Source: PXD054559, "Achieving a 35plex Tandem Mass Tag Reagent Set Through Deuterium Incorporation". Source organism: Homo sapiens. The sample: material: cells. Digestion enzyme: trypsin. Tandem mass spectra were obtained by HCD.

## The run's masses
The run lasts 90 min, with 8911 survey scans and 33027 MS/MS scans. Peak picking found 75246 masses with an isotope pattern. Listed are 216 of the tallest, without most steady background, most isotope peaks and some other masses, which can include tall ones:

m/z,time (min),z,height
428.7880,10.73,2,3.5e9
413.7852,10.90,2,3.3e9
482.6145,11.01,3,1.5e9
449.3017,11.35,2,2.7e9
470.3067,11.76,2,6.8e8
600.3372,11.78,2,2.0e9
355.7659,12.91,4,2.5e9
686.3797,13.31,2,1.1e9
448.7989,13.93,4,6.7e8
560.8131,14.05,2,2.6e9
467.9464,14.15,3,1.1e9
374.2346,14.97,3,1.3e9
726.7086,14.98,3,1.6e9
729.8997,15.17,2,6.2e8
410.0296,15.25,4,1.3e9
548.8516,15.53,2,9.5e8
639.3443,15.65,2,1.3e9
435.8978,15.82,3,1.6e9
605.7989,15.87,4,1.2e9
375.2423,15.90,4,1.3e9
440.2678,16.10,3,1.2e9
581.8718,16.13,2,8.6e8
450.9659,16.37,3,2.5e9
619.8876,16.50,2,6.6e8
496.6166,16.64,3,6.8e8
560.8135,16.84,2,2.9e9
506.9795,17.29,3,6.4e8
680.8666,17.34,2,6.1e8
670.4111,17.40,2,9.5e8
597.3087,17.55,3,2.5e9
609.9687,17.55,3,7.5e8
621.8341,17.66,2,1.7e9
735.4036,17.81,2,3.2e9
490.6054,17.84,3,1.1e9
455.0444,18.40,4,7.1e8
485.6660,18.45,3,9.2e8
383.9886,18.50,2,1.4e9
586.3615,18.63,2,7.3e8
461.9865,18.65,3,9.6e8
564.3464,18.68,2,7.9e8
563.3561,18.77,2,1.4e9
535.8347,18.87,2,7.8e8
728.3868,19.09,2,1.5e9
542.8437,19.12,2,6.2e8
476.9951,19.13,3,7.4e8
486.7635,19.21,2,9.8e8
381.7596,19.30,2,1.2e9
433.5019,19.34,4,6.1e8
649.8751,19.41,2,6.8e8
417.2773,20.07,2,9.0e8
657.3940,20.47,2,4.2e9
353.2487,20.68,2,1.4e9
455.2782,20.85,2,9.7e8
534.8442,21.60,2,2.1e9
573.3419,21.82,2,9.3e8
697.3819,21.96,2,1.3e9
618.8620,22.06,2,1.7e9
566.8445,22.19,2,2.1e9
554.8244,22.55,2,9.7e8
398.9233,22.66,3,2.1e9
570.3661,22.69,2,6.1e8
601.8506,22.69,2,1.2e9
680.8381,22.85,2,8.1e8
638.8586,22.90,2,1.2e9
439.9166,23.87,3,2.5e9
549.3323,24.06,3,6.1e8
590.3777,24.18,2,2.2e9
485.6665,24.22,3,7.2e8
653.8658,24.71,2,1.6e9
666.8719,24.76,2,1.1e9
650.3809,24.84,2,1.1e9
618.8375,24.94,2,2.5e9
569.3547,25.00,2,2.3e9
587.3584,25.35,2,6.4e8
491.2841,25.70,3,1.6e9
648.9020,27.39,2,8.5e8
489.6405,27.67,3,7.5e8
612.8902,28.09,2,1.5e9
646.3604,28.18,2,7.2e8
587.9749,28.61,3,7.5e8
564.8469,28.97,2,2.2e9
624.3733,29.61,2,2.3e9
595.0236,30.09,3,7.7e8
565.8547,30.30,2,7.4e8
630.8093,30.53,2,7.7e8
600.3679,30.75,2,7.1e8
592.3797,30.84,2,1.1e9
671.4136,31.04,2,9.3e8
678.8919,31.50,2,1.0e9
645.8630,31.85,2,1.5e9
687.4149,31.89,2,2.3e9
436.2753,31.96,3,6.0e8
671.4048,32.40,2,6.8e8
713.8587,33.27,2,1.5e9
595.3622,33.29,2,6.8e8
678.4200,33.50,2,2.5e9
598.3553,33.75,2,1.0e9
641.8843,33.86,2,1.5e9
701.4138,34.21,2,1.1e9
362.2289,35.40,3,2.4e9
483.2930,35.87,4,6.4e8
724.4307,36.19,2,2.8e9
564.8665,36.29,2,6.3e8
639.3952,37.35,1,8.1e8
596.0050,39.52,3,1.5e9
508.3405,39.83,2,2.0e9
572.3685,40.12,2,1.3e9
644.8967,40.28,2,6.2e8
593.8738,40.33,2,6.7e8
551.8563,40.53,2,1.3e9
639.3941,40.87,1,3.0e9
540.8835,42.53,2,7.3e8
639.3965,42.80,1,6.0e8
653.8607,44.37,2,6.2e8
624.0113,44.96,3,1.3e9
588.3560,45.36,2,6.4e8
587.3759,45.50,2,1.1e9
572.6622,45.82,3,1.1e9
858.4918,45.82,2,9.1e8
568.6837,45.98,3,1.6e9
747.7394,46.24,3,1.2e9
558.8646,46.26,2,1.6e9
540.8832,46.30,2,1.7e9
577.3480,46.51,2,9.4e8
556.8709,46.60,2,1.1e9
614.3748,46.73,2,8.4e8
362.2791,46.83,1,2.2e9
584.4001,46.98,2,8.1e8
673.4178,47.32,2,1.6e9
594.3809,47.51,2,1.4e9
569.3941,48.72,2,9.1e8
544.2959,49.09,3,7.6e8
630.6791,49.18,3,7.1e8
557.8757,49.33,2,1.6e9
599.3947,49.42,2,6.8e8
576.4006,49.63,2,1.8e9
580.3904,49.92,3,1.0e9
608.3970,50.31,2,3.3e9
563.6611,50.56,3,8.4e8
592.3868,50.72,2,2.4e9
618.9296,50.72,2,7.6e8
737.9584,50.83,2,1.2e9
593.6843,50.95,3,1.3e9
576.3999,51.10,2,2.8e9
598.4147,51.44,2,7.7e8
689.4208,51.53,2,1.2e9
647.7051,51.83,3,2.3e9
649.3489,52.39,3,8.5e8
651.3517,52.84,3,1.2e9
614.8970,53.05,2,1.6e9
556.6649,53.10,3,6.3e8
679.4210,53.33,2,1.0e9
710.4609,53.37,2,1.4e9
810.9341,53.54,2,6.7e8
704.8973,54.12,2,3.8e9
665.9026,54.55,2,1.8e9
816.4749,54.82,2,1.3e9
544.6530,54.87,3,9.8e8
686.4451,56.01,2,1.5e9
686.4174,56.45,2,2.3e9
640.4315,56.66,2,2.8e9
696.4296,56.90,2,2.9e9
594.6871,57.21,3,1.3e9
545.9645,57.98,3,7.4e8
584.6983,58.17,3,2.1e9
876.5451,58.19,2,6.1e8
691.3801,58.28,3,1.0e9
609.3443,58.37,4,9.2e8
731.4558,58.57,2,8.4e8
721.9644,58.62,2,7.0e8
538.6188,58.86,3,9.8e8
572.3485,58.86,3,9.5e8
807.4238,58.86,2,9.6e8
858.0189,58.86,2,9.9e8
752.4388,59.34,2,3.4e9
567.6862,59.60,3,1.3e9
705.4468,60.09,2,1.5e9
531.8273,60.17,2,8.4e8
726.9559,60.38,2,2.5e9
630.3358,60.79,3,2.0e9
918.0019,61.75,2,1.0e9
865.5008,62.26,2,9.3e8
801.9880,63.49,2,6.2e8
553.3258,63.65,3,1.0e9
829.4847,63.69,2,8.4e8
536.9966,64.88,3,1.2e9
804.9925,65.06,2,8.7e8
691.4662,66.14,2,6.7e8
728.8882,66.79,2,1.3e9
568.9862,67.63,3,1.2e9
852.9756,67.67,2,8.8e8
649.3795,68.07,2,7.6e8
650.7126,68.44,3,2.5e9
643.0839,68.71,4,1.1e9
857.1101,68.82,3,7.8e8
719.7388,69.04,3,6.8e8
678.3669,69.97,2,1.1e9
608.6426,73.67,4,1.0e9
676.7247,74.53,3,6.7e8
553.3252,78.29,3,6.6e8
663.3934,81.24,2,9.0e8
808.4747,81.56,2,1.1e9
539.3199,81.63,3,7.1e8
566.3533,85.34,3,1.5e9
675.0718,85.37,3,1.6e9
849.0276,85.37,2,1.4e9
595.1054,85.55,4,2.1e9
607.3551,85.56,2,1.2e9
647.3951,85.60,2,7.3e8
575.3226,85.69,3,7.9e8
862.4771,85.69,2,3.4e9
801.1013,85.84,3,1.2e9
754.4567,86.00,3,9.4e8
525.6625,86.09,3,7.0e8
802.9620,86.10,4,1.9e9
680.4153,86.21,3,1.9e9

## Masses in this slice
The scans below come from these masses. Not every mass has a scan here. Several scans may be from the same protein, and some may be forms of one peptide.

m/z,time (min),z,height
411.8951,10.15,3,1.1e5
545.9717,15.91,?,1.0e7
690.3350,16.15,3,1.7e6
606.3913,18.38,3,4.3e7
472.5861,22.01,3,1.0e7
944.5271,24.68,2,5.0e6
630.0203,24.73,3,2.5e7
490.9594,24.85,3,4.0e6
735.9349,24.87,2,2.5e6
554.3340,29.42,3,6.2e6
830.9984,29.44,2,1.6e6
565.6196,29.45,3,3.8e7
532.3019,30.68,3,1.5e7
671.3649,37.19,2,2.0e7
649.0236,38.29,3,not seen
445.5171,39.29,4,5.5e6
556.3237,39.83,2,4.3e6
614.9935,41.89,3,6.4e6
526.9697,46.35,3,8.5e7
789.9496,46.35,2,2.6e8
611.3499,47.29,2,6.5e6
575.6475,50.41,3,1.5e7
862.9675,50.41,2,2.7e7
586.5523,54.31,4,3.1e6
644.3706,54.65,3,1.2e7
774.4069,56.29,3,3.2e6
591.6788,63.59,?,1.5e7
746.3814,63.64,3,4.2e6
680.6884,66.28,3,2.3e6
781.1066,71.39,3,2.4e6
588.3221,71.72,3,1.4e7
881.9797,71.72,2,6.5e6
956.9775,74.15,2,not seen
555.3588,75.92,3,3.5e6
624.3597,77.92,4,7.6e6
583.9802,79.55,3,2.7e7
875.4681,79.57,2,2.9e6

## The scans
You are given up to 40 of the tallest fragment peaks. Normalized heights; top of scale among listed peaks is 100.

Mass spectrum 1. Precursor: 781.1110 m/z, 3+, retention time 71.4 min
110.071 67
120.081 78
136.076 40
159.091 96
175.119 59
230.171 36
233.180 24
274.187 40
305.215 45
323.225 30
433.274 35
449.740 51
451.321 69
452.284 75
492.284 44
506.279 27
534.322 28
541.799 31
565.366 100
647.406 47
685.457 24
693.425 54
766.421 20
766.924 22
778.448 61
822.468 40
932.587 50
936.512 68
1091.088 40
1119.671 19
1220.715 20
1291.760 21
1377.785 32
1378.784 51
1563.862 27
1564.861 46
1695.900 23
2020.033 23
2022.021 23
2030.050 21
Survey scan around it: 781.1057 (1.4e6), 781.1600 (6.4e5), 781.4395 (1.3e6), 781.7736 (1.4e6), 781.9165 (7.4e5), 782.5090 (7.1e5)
Annotation:
159.091,imm. W
175.119,y1
274.187,y2
305.215,tag ion
433.274,b1
534.322,b2
647.406,b3
778.448,b4
932.587,y5
1377.785,y9
1378.784,y9 isotope
1563.862,y10
1564.861,y10 isotope
Shortlist:
  [TMTpro]-QTLMWSATWPK[TMTpro]EVR (high)
Source protein: Probable ATP-dependent RNA helicase DDX5 (DDX5, P17844) (or a close relative)

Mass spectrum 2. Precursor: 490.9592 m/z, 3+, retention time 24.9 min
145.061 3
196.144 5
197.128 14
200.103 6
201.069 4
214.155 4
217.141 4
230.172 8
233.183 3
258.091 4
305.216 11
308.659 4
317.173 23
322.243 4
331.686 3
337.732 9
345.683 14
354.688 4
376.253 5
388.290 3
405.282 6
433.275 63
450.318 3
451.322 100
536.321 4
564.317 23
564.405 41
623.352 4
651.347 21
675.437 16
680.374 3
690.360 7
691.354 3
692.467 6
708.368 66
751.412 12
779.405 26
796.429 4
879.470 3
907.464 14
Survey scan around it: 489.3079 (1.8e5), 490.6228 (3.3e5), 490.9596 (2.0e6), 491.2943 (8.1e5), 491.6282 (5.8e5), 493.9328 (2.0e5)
Annotation:
145.061,int(SG)
200.103,int(AQ)
305.216,tag ion
405.282,a1
433.275,b1
451.322,y1
536.321,a2
564.317,b2
564.405,y2
623.352,a3
651.347,b3
675.437,y3-NH3
680.374,a4
690.360,b4-H2O
692.467,y3
708.368,b4
751.412,a5
779.405,b5
879.470,a6
907.464,b6
Shortlist:
  [TMTpro]-QMSGAQIK[TMTpro] (very high)
Source protein: Poly(rC)-binding protein 1 (PCBP1, Q15365) (or a close relative)

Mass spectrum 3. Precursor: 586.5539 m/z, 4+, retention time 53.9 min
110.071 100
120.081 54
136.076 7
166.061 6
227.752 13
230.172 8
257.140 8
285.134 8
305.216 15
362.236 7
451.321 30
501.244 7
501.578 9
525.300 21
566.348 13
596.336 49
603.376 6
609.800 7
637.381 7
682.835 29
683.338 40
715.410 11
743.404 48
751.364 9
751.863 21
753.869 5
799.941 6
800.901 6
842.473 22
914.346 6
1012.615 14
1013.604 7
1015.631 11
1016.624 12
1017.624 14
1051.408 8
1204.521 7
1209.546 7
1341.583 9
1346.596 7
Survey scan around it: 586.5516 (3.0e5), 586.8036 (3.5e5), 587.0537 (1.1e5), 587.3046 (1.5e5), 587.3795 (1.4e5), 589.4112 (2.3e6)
Annotation:
110.071,imm. H
120.081,imm. F
136.076,imm. Y
257.140,int(HF-CO)
285.134,int(HF)
305.216,tag ion
362.236,b1
451.321,y1
501.244,y10^3+
501.578,y10^3+ isotope
525.300,b2
566.348,y2
596.336,b3
637.381,y3
682.835,y9^2+
683.338,y9^2+ isotope
715.410,a4
743.404,b4
751.364,y10^2+
753.869,b10^2+
800.901,y11^2+
842.473,b5
Shortlist:
  [TMTpro]-GYAFVHFETQEAADK[TMTpro] + a sodium ion in place of a proton (+21.982 Da) (site open) (high)
Source protein: Polyadenylate-binding protein 4 (PABPC4, Q13310)

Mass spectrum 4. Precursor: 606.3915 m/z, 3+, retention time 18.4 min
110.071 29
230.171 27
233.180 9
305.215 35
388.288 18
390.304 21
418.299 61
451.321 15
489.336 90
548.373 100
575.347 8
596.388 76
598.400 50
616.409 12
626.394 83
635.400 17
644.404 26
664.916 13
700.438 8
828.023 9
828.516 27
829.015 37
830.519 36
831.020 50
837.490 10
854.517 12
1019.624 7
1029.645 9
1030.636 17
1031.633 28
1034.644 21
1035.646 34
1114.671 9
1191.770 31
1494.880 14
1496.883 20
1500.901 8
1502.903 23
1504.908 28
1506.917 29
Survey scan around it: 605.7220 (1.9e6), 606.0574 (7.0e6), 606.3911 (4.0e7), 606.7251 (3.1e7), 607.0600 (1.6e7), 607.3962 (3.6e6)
Annotation:
110.071,imm. H
305.215,tag ion
390.304,a1
418.299,b1
451.321,y1
489.336,b2
548.373,y2
596.388,y5^2+
598.400,a3
626.394,b3
635.400,b6^2+
644.404,int(PNK[TMTpro])
664.916,y6^2+
700.438,y7^2+
837.490,b5
1191.770,y5
Shortlist:
  [TMTpro]-LAHPNK[TMTpro]PK[TMTpro] (very high)
Source protein: Jupiter microtubule associated homolog 2 (JPT2, Q9H910)

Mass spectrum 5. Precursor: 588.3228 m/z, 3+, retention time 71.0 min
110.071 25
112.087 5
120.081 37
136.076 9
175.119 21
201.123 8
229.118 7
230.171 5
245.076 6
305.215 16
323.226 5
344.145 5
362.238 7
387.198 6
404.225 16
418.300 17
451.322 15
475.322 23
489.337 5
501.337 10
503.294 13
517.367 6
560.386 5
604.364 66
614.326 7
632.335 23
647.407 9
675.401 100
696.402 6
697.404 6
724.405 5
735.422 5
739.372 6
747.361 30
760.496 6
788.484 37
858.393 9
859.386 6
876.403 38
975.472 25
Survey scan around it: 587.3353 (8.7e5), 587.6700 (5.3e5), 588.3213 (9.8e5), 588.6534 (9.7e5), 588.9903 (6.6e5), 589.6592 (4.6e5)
Annotation:
112.087,imm. R-NH3
175.119,y1
201.123,int(VT)
229.118,int(VE)
245.076,int(ED)
305.215,tag ion
344.145,int(VED)
362.238,b1
387.198,y3-NH3
404.225,y3
475.322,b2
503.294,y4
604.364,b3
614.326,y5-H2O
632.335,y5
647.407,a4
675.401,b4
747.361,y6
788.484,b5
858.393,y7-H2O
859.386,y7-NH3
876.403,y7
975.472,y8
Shortlist:
  [TMTpro]-GLEAIVEDEVTQR (very high)
Source protein: Glycerol-3-phosphate acyltransferase 3 (GPAT3, Q53EU6)

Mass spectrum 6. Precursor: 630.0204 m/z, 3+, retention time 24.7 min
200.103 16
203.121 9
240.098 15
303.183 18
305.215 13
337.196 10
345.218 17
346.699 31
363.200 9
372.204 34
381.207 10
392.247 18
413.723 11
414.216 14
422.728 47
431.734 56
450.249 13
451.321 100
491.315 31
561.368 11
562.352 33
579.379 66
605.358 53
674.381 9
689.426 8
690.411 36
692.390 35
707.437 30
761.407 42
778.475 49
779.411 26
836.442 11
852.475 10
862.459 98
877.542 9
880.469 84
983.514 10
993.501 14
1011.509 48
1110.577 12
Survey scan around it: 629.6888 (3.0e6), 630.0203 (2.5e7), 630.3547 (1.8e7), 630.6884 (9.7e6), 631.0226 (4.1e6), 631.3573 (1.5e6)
Annotation:
200.103,int(AQ)
305.215,tag ion
392.247,b1
451.321,y1
491.315,b2
561.368,y2-H2O
562.352,y2-NH3
579.379,y2
605.358,b3
674.381,b4-H2O
689.426,y3-H2O
690.411,y3-NH3
692.390,b4
707.437,y3
761.407,b5-H2O
778.475,y4
852.475,a6
862.459,b6-H2O
877.542,y5
880.469,b6
983.514,a7
993.501,b7-H2O
1011.509,b7
1110.577,b8
Shortlist:
  [TMTpro]-SVNSSTMVAQQK[TMTpro] (very high)
Source protein: Septin-7 (SEPTIN7, Q16181)

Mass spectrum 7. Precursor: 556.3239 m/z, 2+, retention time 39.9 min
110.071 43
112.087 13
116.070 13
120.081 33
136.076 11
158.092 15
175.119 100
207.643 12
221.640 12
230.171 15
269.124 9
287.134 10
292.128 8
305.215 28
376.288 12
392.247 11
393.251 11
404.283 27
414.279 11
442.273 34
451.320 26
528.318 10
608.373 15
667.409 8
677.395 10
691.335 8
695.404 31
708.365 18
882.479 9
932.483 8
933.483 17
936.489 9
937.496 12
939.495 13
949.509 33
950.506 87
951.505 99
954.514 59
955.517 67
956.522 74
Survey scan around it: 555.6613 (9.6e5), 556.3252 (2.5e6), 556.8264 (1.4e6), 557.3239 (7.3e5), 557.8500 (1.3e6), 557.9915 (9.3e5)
Annotation:
112.087,imm. R-NH3
120.081,imm. F
158.092,y1-NH3
175.119,y1
287.134,y2-NH3
292.128,int(FGS)
305.215,tag ion
376.288,a1
404.283,b1
608.373,b3
667.409,a4
677.395,b4-H2O
691.335,y6-NH3
695.404,b4
708.365,y6
Shortlist:
  [TMTpro]-VFGSLER (high)
Source protein: Maternal embryonic leucine zipper kinase (MELK, Q14680)

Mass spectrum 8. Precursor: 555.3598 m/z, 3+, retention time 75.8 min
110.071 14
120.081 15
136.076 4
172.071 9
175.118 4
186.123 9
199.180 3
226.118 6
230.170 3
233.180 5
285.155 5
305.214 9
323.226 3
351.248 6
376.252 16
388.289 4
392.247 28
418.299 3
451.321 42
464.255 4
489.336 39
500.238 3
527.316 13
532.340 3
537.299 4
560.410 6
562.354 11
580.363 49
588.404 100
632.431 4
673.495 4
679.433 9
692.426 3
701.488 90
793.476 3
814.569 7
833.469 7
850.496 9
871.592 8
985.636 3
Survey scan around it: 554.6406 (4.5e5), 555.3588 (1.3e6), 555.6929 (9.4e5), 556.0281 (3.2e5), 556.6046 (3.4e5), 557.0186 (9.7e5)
Annotation:
172.071,int(GN)
285.155,int(IGN)
305.214,tag ion
376.252,b1
451.321,y1
489.336,b2
560.410,a3
562.354,y2-H2O
580.363,y2
588.404,b3
673.495,a4
679.433,y3
701.488,b4
793.476,y4
814.569,b5
833.469,y5-NH3
850.496,y5
871.592,b6
985.636,b7
Shortlist:
  [TMTpro]-ALVLIGNVEK[TMTpro] (very high)
Source protein: Long-chain-fatty-acid--CoA ligase 5 (ACSL5, Q9ULC5)

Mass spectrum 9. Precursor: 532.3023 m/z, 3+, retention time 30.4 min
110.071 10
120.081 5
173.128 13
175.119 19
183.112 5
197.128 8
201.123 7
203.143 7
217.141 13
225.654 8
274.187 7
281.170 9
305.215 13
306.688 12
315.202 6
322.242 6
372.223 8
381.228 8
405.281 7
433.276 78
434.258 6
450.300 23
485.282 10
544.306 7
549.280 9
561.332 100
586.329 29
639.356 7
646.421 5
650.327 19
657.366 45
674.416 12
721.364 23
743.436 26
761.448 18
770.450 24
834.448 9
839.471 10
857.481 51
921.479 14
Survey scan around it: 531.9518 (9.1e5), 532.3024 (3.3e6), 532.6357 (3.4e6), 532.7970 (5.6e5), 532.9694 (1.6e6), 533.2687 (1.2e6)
Annotation:
173.128,int(IS-CO)
175.119,y1
183.112,int(IS-H2O)
201.123,int(IS)
274.187,y2
305.215,tag ion
405.281,a1
433.276,b1
485.282,y4-CH4SO
544.306,b2-NH3
549.280,y4
561.332,b2
586.329,y5-CH4SO
646.421,a3
650.327,y5
657.366,y6-CH4SO
674.416,b3
721.364,y6
743.436,b4-H2O
761.448,b4
770.450,y7-CH4SO
834.448,y7
857.481,y8-CH4SO
921.479,y8
Shortlist:
  [TMTpro]-QQISLATQM[Oxidation]VR (very high)
Source protein: T-complex protein 1 subunit epsilon (CCT5, P48643)

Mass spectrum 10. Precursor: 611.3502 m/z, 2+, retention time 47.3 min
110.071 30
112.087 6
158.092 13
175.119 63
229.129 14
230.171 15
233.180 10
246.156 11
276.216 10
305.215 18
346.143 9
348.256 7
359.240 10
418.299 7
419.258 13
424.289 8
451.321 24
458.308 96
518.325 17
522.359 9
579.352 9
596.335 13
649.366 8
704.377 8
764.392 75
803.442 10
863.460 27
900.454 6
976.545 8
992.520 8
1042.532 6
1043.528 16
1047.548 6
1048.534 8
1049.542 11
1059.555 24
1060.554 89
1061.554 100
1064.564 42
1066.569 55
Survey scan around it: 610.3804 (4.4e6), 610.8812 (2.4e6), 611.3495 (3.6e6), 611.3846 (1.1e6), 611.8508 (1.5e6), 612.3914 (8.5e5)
Annotation:
112.087,imm. R-NH3
158.092,y1-NH3
175.119,y1
229.129,y2-NH3
246.156,y2
305.215,tag ion
346.143,int(VMD)
359.240,y3
419.258,b1
458.308,y4
518.325,b2
649.366,b3
704.377,y6
764.392,b4
803.442,y7
863.460,b5
976.545,b6
Shortlist:
  [TMTpro]-NVMDVIAR (very high)
Source protein: Probable ATP-dependent RNA helicase DDX5 (DDX5, P17844)

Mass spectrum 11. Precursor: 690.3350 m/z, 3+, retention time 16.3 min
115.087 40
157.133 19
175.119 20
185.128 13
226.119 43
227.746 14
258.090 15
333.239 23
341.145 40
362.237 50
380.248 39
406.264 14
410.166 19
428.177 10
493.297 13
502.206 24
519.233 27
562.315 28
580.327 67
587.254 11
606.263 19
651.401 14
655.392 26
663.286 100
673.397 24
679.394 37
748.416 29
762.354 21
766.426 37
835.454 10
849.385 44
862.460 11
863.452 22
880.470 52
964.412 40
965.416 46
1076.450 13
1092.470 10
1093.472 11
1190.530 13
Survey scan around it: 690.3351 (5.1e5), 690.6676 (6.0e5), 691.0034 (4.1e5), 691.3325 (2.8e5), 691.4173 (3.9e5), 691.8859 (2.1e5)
Annotation:
175.119,y1
226.119,int(PQ)
258.090,int(PC[Carbamidomethyl])
341.145,int(PQD)
406.264,b1
428.177,int(PQDS)
493.297,b2
502.206,y4-NH3
519.233,y4
562.315,b3-H2O
580.327,b3
606.263,y5
651.401,a4
663.286,y6
679.394,b4
748.416,b5-H2O
762.354,y7
766.426,b5
849.385,y8
862.460,b6-H2O
880.470,b6
964.412,y9
965.416,y9 isotope
1092.470,y10
1093.472,y10 isotope
Shortlist:
  [TMTpro]-TSSVSNPQDSVGSPC[Carbamidomethyl]SR (very high)
Source protein: Paxillin (PXN, P49023)

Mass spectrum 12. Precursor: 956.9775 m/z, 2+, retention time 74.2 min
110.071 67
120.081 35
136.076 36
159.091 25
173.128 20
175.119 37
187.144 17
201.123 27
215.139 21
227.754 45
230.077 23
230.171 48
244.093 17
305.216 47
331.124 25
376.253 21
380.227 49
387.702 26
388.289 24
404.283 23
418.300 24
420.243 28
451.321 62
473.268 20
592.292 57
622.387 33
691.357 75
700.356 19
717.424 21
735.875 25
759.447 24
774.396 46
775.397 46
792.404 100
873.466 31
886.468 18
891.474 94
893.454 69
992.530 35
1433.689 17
Annotation:
244.093,int(DGA)
305.216,tag ion
331.124,int(TND)
420.243,b1
592.292,b3
691.357,b4
774.396,b5-H2O
775.397,b5-H2O isotope
792.404,b5
873.466,b6-H2O
891.474,b6
992.530,b7
1433.689,b12-NH3
Shortlist:
  [TMTpro]-DGDVTVTNDGATILSM (high)
Source protein: T-complex protein 1 subunit epsilon (CCT5, P48643)

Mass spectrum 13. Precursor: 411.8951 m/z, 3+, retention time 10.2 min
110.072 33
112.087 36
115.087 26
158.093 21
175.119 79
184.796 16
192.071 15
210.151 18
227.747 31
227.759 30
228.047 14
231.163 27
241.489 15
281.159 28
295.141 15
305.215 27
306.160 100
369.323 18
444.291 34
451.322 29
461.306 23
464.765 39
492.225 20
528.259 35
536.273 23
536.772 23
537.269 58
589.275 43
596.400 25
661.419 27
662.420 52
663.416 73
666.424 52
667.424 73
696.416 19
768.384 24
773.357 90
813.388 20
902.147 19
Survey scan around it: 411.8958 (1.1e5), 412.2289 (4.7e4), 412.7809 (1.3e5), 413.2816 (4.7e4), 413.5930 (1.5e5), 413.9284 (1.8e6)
Annotation:
112.087,imm. R-NH3
158.093,y1-NH3
175.119,y1
231.163,b1^2+
295.141,y5^2+
305.215,tag ion
306.160,y2
464.765,b6^2+
492.225,y4
589.275,y5
773.357,y7
Shortlist:
  [TMTpro]-RPSPGEMR (very high)
Source protein: Phostensin (PPP1R18, Q6NYC8)

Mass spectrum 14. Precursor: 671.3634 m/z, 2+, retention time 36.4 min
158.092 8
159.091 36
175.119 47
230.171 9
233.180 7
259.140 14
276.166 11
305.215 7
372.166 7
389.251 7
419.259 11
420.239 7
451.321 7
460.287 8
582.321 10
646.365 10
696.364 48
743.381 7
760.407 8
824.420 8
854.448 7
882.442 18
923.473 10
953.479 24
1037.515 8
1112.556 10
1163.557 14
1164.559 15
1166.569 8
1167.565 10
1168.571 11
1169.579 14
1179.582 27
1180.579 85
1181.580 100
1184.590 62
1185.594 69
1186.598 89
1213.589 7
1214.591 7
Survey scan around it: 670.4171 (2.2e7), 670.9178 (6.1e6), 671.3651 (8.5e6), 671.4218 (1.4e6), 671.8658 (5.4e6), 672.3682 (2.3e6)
Annotation:
158.092,y1-NH3
159.091,imm. W
175.119,y1
259.140,y2-NH3
276.166,y2
305.215,tag ion
372.166,int(NWA)
389.251,y3
419.259,b1
460.287,y4
582.321,b2
646.365,y5
696.364,b3
743.381,y6-NH3
760.407,y6
854.448,a4
882.442,b4
923.473,y7
953.479,b5
Shortlist:
  [TMTpro]-NYNWAITR (very high)
Source protein: Small ribosomal subunit protein mS26 (MRPS26, Q9BYN8)

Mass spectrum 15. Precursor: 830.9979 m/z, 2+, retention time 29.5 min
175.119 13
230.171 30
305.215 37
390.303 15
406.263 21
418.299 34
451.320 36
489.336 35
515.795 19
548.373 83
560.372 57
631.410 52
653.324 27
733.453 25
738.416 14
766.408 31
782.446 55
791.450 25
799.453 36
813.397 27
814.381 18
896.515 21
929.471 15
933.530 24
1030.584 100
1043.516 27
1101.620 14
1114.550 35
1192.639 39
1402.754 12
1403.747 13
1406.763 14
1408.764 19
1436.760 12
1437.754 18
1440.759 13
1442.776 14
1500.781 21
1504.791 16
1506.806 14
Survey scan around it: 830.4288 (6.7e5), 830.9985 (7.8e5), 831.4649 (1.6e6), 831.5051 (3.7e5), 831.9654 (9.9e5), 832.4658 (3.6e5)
Annotation:
305.215,tag ion
390.303,a1
418.299,b1
451.320,y1
489.336,b2
515.795,y6^2+
560.372,b3
631.410,b4
933.530,y5
1030.584,y6
1101.620,y7
Shortlist:
  [TMTpro]-LAAAPPQEQK[TMTpro] (very high)
Source protein: Polyadenylate-binding protein 4 (PABPC4, Q13310)

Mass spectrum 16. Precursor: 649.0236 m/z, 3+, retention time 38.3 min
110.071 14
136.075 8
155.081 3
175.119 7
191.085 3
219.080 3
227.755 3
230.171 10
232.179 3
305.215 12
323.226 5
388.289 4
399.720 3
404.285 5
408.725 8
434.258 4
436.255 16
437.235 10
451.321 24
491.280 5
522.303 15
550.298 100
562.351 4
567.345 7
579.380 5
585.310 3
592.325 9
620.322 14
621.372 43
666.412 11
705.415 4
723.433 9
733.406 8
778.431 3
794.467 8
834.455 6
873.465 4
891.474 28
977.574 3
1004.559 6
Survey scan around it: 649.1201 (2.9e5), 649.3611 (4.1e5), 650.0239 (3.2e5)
Annotation:
305.215,tag ion
451.321,y1
491.280,b2
562.351,y2-NH3
579.380,y2
592.325,a3
620.322,b3
666.412,y3
705.415,y4-H2O
723.433,y4
733.406,b4
794.467,y5
834.455,b5
873.465,b6-H2O
891.474,b6
1004.559,b7
Shortlist:
  [TMTpro]-GEELTGLM[Oxidation]AGSQK[TMTpro] (very high)
Source protein: Synaptosomal-associated protein 47 (SNAP47, Q5SQN1)

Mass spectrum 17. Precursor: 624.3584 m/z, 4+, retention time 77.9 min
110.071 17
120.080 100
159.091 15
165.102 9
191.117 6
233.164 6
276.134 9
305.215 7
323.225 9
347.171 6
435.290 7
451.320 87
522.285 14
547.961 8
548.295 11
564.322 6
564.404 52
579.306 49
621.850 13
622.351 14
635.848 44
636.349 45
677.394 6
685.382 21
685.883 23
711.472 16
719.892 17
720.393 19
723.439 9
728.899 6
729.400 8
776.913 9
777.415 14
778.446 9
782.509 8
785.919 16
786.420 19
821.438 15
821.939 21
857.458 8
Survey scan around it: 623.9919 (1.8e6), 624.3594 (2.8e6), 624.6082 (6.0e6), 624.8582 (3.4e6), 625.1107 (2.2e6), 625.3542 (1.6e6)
Annotation:
110.071,imm. H
120.080,imm. F
305.215,tag ion
451.320,y1
522.285,b7^2+
564.404,y2
579.306,b8^2+
635.848,b9^2+
636.349,b9^2+ isotope
677.394,b4
685.382,b10^2+
685.883,b10^2+ isotope
711.472,y3
719.892,b11-H2O^2+
720.393,b11-H2O^2+ isotope
728.899,b11^2+
729.400,b11^2+ isotope
776.913,b12-H2O^2+
777.415,b12-H2O^2+ isotope
778.446,b5
782.509,y4
785.919,b12^2+
786.420,b12^2+ isotope
821.438,b13^2+
821.939,b13^2+ isotope
Shortlist:
  [TMTpro]-GAMITHQNIVSNAAAFLK[TMTpro] (very high)
Source protein: Long-chain-fatty-acid--CoA ligase 5 (ACSL5, Q9ULC5)

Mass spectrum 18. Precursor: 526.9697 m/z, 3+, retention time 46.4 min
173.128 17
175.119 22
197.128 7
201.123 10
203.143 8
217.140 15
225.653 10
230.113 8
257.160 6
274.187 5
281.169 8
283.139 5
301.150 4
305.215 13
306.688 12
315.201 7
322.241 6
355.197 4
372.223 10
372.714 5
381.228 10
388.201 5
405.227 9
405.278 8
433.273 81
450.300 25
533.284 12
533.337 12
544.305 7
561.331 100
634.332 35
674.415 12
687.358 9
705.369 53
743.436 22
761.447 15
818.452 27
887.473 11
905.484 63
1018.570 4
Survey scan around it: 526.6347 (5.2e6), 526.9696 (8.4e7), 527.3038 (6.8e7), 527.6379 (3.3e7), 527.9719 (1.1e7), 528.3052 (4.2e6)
Compared with scan 9, this peptide measures about 16.00 Da lighter. Recurring here: scan 9's b1, b2, b3, b4, y1 and y2. Moved by the same mass: that scan's y4 to 533.284, y5 to 634.332, y6 to 705.369, y7 to 818.452, y8 to 905.484.
Annotation:
173.128,int(IS-CO)
175.119,y1
201.123,int(IS)
230.113,int(TQ)
257.160,y2-NH3
274.187,y2
283.139,int(ATQ-H2O)
301.150,int(ATQ)
305.215,tag ion
388.201,y3-NH3
405.227,y3
405.278,a1
433.273,b1
533.284,y4
533.337,a2
544.305,b2-NH3
561.331,b2
634.332,y5
674.415,b3
687.358,y6-H2O
705.369,y6
743.436,b4-H2O
761.447,b4
818.452,y7
887.473,y8-H2O
905.484,y8
1018.570,y9
Shortlist:
  [TMTpro]-QQISLATQMVR (very high)
Source protein: T-complex protein 1 subunit epsilon (CCT5, P48643)

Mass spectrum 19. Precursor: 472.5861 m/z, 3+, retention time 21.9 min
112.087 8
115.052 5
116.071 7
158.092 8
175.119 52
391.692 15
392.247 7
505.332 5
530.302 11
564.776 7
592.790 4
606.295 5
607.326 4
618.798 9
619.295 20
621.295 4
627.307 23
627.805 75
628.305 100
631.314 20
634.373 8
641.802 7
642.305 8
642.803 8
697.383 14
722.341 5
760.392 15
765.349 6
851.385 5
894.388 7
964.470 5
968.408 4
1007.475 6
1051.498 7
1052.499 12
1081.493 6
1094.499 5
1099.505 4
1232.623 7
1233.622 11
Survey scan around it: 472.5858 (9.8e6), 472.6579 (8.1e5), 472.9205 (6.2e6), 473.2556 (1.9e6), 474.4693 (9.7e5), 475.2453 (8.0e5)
Annotation: none made
Shortlist: unidentified

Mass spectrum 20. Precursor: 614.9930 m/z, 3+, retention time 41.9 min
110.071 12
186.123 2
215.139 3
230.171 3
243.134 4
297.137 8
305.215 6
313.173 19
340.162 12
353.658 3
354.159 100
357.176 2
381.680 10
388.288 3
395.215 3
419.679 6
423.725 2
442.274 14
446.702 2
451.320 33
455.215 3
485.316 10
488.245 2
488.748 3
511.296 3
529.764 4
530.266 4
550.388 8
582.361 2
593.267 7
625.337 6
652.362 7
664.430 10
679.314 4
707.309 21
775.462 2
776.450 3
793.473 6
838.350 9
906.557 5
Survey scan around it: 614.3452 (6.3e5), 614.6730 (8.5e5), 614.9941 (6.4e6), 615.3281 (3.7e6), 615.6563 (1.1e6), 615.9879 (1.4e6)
Annotation:
110.071,imm. H
215.139,int(LE-CO)
243.134,int(LE)
297.137,b2^2+
305.215,tag ion
354.159,b3^2+
357.176,int(LEN)
419.679,b4^2+
442.274,b1
451.320,y1
550.388,y2
593.267,b2
664.430,y3
679.314,a3
707.309,b3
775.462,y4-H2O
776.450,y4-NH3
793.473,y4
838.350,b4
906.557,y5
Shortlist:
  [TMTpro]-HC[Trioxidation]NMVLENVK[TMTpro] (high)
Source protein: Small nuclear ribonucleoprotein Sm D2 (SNRPD2, P62316)

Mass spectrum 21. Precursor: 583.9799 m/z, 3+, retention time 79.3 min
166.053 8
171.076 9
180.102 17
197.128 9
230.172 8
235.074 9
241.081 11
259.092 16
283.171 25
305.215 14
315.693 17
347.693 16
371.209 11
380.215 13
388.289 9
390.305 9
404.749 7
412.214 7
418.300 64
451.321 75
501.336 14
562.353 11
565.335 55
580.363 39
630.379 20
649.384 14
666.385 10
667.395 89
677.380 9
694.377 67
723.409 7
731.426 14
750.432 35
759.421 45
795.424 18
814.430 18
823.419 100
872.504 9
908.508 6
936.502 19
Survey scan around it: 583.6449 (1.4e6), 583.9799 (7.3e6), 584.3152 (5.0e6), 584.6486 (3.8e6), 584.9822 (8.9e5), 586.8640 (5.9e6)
Annotation:
235.074,int(M[Oxidation]S)
241.081,int(EE-H2O)
259.092,int(EE)
305.215,tag ion
390.305,a1
418.300,b1
451.321,y1
501.336,b2-CH4SO
562.353,y2-H2O
565.335,b2
580.363,y2
630.379,b3-CH4SO
649.384,y3-H2O
666.385,a3
667.395,y3
694.377,b3
750.432,y4-CH4SO
759.421,b4-CH4SO
795.424,a4
814.430,y4
823.419,b4
872.504,b5-CH4SO
908.508,a5
936.502,b5
Shortlist:
  [TMTpro]-LM[Oxidation]EEIM[Oxidation]SEK[TMTpro] (very high)
Source protein: Probable ATP-dependent RNA helicase DDX5 (DDX5, P17844)

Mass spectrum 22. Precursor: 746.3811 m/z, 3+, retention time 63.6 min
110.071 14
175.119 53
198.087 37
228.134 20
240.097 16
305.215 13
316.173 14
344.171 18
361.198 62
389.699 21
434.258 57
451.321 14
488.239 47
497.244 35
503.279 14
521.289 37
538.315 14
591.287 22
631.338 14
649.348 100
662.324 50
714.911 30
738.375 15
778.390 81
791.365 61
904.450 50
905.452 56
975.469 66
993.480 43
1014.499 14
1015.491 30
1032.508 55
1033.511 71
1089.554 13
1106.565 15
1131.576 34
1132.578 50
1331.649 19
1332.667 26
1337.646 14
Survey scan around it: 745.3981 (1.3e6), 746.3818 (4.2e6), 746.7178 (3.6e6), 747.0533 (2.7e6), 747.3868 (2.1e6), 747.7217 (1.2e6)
Annotation:
175.119,y1
228.134,int(VQ)
305.215,tag ion
344.171,y2-NH3
361.198,y2
434.258,b1
503.279,b2-H2O
521.289,b2
591.287,y4
631.338,b3-H2O
649.348,b3
662.324,y5
778.390,b4
791.365,y6
904.450,y7
905.452,y7 isotope
975.469,b6-H2O
993.480,b6
1014.499,y8-H2O
1015.491,y8-NH3
1032.508,y8
1033.511,y8 isotope
1106.565,b7
1131.576,y9
Shortlist:
  [TMTpro]-ESQEQSLVQLEATEWR (very high)
Source protein: Phostensin (PPP1R18, Q6NYC8)

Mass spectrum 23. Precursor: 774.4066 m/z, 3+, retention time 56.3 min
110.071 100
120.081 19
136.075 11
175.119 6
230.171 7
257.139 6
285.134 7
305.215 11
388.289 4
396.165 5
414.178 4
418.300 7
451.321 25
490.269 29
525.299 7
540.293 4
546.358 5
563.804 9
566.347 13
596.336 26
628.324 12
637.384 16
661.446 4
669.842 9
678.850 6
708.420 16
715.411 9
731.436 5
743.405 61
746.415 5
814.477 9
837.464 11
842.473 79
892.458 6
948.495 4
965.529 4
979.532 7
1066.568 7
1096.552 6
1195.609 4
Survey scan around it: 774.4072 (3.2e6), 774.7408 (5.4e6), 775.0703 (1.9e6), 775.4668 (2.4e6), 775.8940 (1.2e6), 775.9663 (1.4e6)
Against scan 3, this peptide measures about 21.99 Da lighter. Recurring here: that scan's b2, b3, b4, b5, y1, y2 and y3.
Annotation:
110.071,imm. H
120.081,imm. F
136.075,imm. Y
257.139,int(HF-CO)
285.134,int(HF)
305.215,tag ion
396.165,int(HFE-H2O)
414.178,int(HFE)
451.321,y1
490.269,b6^2+
525.299,b2
563.804,b7^2+
566.347,y2
596.336,b3
628.324,b8^2+
637.384,y3
669.842,b9-H2O^2+
678.850,b9^2+
708.420,y4
715.411,a4
743.405,b4
814.477,a5
837.464,y5
842.473,b5
948.495,y6-NH3
965.529,y6
979.532,b6
1066.568,y7
1195.609,y8
Shortlist:
  [TMTpro]-GYAFVHFETQEAADK[TMTpro] (very high)
Source protein: Polyadenylate-binding protein 4 (PABPC4, Q13310)

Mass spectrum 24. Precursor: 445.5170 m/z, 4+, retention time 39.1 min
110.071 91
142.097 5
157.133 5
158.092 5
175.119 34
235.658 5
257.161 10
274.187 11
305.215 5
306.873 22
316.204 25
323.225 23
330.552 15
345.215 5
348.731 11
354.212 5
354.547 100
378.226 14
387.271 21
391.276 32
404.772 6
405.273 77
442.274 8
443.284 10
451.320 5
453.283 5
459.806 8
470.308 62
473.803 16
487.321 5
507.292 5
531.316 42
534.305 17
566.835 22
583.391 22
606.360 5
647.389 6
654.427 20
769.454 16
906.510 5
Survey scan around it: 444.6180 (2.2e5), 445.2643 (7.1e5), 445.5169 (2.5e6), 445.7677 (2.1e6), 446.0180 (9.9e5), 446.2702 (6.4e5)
Annotation: none made
Shortlist: no confident match

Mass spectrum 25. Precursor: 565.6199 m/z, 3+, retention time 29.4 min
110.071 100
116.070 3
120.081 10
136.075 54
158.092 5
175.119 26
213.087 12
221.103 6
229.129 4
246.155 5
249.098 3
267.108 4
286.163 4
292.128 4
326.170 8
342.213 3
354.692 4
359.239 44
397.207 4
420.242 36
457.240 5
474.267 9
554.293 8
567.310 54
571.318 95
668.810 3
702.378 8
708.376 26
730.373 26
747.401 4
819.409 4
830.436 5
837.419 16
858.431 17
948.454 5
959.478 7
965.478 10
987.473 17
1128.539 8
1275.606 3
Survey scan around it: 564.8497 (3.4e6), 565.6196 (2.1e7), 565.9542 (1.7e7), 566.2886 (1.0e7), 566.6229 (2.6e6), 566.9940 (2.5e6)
Annotation:
110.071,imm. H
120.081,imm. F
136.075,imm. Y
158.092,y1-NH3
175.119,y1
213.087,int(PD)
229.129,y2-NH3
246.155,y2
249.098,int(EH-H2O)
267.108,int(EH)
286.163,y5^2+
292.128,int(YQ)
326.170,int(PDL)
342.213,y3-NH3
354.692,y6^2+
359.239,y3
397.207,int(PDLA)
420.242,b1
457.240,y4-NH3
474.267,y4
554.293,y5-NH3
567.310,b2
571.318,y5
668.810,b8^2+
702.378,a3
708.376,y6
730.373,b3
819.409,y7-H2O
830.436,a4
837.419,y7
858.431,b4
948.454,y8-NH3
959.478,a5
965.478,y8
987.473,b5
1128.539,y9
1275.606,y10
Shortlist:
  [TMTpro]-N[Deamidated]FYQEHPDLAR (very high)
Source protein: Probable ATP-dependent RNA helicase DDX5 (DDX5, P17844)

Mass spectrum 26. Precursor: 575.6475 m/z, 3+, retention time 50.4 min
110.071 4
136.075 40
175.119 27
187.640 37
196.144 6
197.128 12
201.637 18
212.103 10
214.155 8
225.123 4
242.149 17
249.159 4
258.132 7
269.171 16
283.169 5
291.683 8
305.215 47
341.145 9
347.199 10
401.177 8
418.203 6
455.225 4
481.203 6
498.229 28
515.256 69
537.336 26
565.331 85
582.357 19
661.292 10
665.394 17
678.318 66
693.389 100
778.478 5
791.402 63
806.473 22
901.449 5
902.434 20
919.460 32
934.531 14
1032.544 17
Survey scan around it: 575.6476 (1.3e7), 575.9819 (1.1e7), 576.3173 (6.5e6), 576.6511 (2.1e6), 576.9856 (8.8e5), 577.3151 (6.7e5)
Annotation:
136.075,imm. Y
175.119,y1
212.103,int(PN)
214.155,int(QL-CO)
242.149,int(QL)
258.132,y4^2+
305.215,tag ion
341.145,int(PNE)
401.177,y3-NH3
418.203,y3
498.229,y4-NH3
515.256,y4
537.336,a2
565.331,b2
661.292,y5-NH3
665.394,a3
678.318,y5
693.389,b3
778.478,a4
791.402,y6
806.473,b4
901.449,y7-H2O
902.434,y7-NH3
919.460,y7
934.531,b5
1032.544,y8
Shortlist:
  [TMTpro]-PYQLQIYPNER (very high)
Source protein: Dipeptidyl peptidase 9 (DPP9, Q86TI2)

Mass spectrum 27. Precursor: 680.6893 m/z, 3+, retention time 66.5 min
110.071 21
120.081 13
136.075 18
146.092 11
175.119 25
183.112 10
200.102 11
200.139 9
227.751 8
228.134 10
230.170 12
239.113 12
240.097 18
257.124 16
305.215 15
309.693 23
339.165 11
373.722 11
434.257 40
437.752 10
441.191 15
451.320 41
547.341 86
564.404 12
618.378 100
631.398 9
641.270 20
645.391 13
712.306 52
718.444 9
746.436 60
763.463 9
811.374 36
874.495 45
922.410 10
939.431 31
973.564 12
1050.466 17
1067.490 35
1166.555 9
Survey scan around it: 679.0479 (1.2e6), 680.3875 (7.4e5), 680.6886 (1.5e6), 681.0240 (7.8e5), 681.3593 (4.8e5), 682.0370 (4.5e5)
Annotation:
136.075,imm. Y
175.119,y1
200.102,int(AQ)
200.139,int(QV-CO)
228.134,int(QV)
257.124,int(QQ)
305.215,tag ion
434.257,b1
441.191,y3
547.341,b2
618.378,b3
641.270,y5
712.306,y6
718.444,a4
746.436,b4
811.374,y7
874.495,b5
922.410,y8-NH3
939.431,y8
973.564,b6
1050.466,y9-NH3
1067.490,y9
1166.555,y10
Shortlist:
  [TMTpro]-ELAQQVQQVAAEYCR (very high)
Source protein: Probable ATP-dependent RNA helicase DDX5 (DDX5, P17844)

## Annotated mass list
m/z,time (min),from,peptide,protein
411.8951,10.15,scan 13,[TMTpro]-RPSPGEMR,PPP1R18
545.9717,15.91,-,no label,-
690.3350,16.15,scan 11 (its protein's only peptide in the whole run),[TMTpro]-TSSVSNPQDSVGSPC[Carbamidomethyl]SR,PXN (rests on one peptide)
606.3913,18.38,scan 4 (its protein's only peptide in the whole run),[TMTpro]-LAHPNK[TMTpro]PK[TMTpro],JPT2 (rests on one peptide)
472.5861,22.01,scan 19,no label,-
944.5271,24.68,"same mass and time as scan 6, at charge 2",[TMTpro]-SVNSSTMVAQQK[TMTpro],SEPTIN7
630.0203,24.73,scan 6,[TMTpro]-SVNSSTMVAQQK[TMTpro],SEPTIN7
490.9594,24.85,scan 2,[TMTpro]-QMSGAQIK[TMTpro],PCBP1 (or a close relative)
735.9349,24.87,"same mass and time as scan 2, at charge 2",[TMTpro]-QMSGAQIK[TMTpro],PCBP1 (or a close relative)
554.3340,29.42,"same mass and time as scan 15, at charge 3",[TMTpro]-LAAAPPQEQK[TMTpro],PABPC4
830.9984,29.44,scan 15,[TMTpro]-LAAAPPQEQK[TMTpro],PABPC4
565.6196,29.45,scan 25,[TMTpro]-N[Deamidated]FYQEHPDLAR,DDX5
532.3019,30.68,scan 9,[TMTpro]-QQISLATQM[Oxidation]VR,CCT5
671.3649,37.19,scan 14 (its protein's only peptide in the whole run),[TMTpro]-NYNWAITR,MRPS26 (rests on one peptide)
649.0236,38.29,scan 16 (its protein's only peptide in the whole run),[TMTpro]-GEELTGLM[Oxidation]AGSQK[TMTpro],SNAP47 (rests on one peptide)
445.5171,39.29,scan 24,no label,-
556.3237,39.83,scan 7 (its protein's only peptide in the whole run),[TMTpro]-VFGSLER,MELK (rests on one peptide)
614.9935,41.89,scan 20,[TMTpro]-HC[Trioxidation]NMVLENVK[TMTpro],SNRPD2
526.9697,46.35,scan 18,[TMTpro]-QQISLATQMVR,CCT5
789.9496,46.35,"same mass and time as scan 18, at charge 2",[TMTpro]-QQISLATQMVR,CCT5
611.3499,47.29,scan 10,[TMTpro]-NVMDVIAR,DDX5
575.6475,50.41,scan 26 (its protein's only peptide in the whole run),[TMTpro]-PYQLQIYPNER,DPP9 (rests on one peptide)
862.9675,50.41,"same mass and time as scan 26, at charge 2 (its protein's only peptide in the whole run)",[TMTpro]-PYQLQIYPNER,DPP9 (rests on one peptide)
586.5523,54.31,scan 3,[TMTpro]-GYAFVHFETQEAADK[TMTpro] + a sodium ion in place of a proton (+21.982 Da) (site open),PABPC4
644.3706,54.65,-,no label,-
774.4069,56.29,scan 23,[TMTpro]-GYAFVHFETQEAADK[TMTpro],PABPC4
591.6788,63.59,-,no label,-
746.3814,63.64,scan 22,[TMTpro]-ESQEQSLVQLEATEWR,PPP1R18
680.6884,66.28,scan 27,[TMTpro]-ELAQQVQQVAAEYCR,DDX5
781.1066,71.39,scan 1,[TMTpro]-QTLMWSATWPK[TMTpro]EVR,DDX5 (or a close relative)
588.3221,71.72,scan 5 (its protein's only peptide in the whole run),[TMTpro]-GLEAIVEDEVTQR,GPAT3 (rests on one peptide)
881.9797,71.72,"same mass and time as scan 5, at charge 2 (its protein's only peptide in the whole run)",[TMTpro]-GLEAIVEDEVTQR,GPAT3 (rests on one peptide)
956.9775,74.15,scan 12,[TMTpro]-DGDVTVTNDGATILSM,CCT5
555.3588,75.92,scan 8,[TMTpro]-ALVLIGNVEK[TMTpro],ACSL5
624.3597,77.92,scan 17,[TMTpro]-GAMITHQNIVSNAAAFLK[TMTpro],ACSL5
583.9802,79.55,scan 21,[TMTpro]-LM[Oxidation]EEIM[Oxidation]SEK[TMTpro],DDX5
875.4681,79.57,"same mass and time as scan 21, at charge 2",[TMTpro]-LM[Oxidation]EEIM[Oxidation]SEK[TMTpro],DDX5

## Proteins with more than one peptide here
- Scans 1, 10, 21, 25 and 27: 5 peptides of Probable ATP-dependent RNA helicase DDX5 (DDX5, P17844). These scans cover residues 57-67, 104-111, 178-192, 274-287 and 332-340 of its 614 residues. 1 of the peptides could also come from a close relative.
- Scans 3, 15 and 23: 2 peptides of Polyadenylate-binding protein 4 (PABPC4, Q13310). These scans cover residues 139-153 and 559-568 of its 644 residues.
- Scans 8 and 17: 2 peptides of Long-chain-fatty-acid--CoA ligase 5 (ACSL5, Q9ULC5). These scans cover residues 191-200 and 270-287 of its 683 residues.
- Scans 9, 12 and 18: 2 peptides of T-complex protein 1 subunit epsilon (CCT5, P48643). These scans cover residues 65-80 and 515-525 of its 541 residues.
- Scans 13 and 22: 2 peptides of Phostensin (PPP1R18, Q6NYC8). These scans cover residues 123-130 and 247-262 of its 613 residues.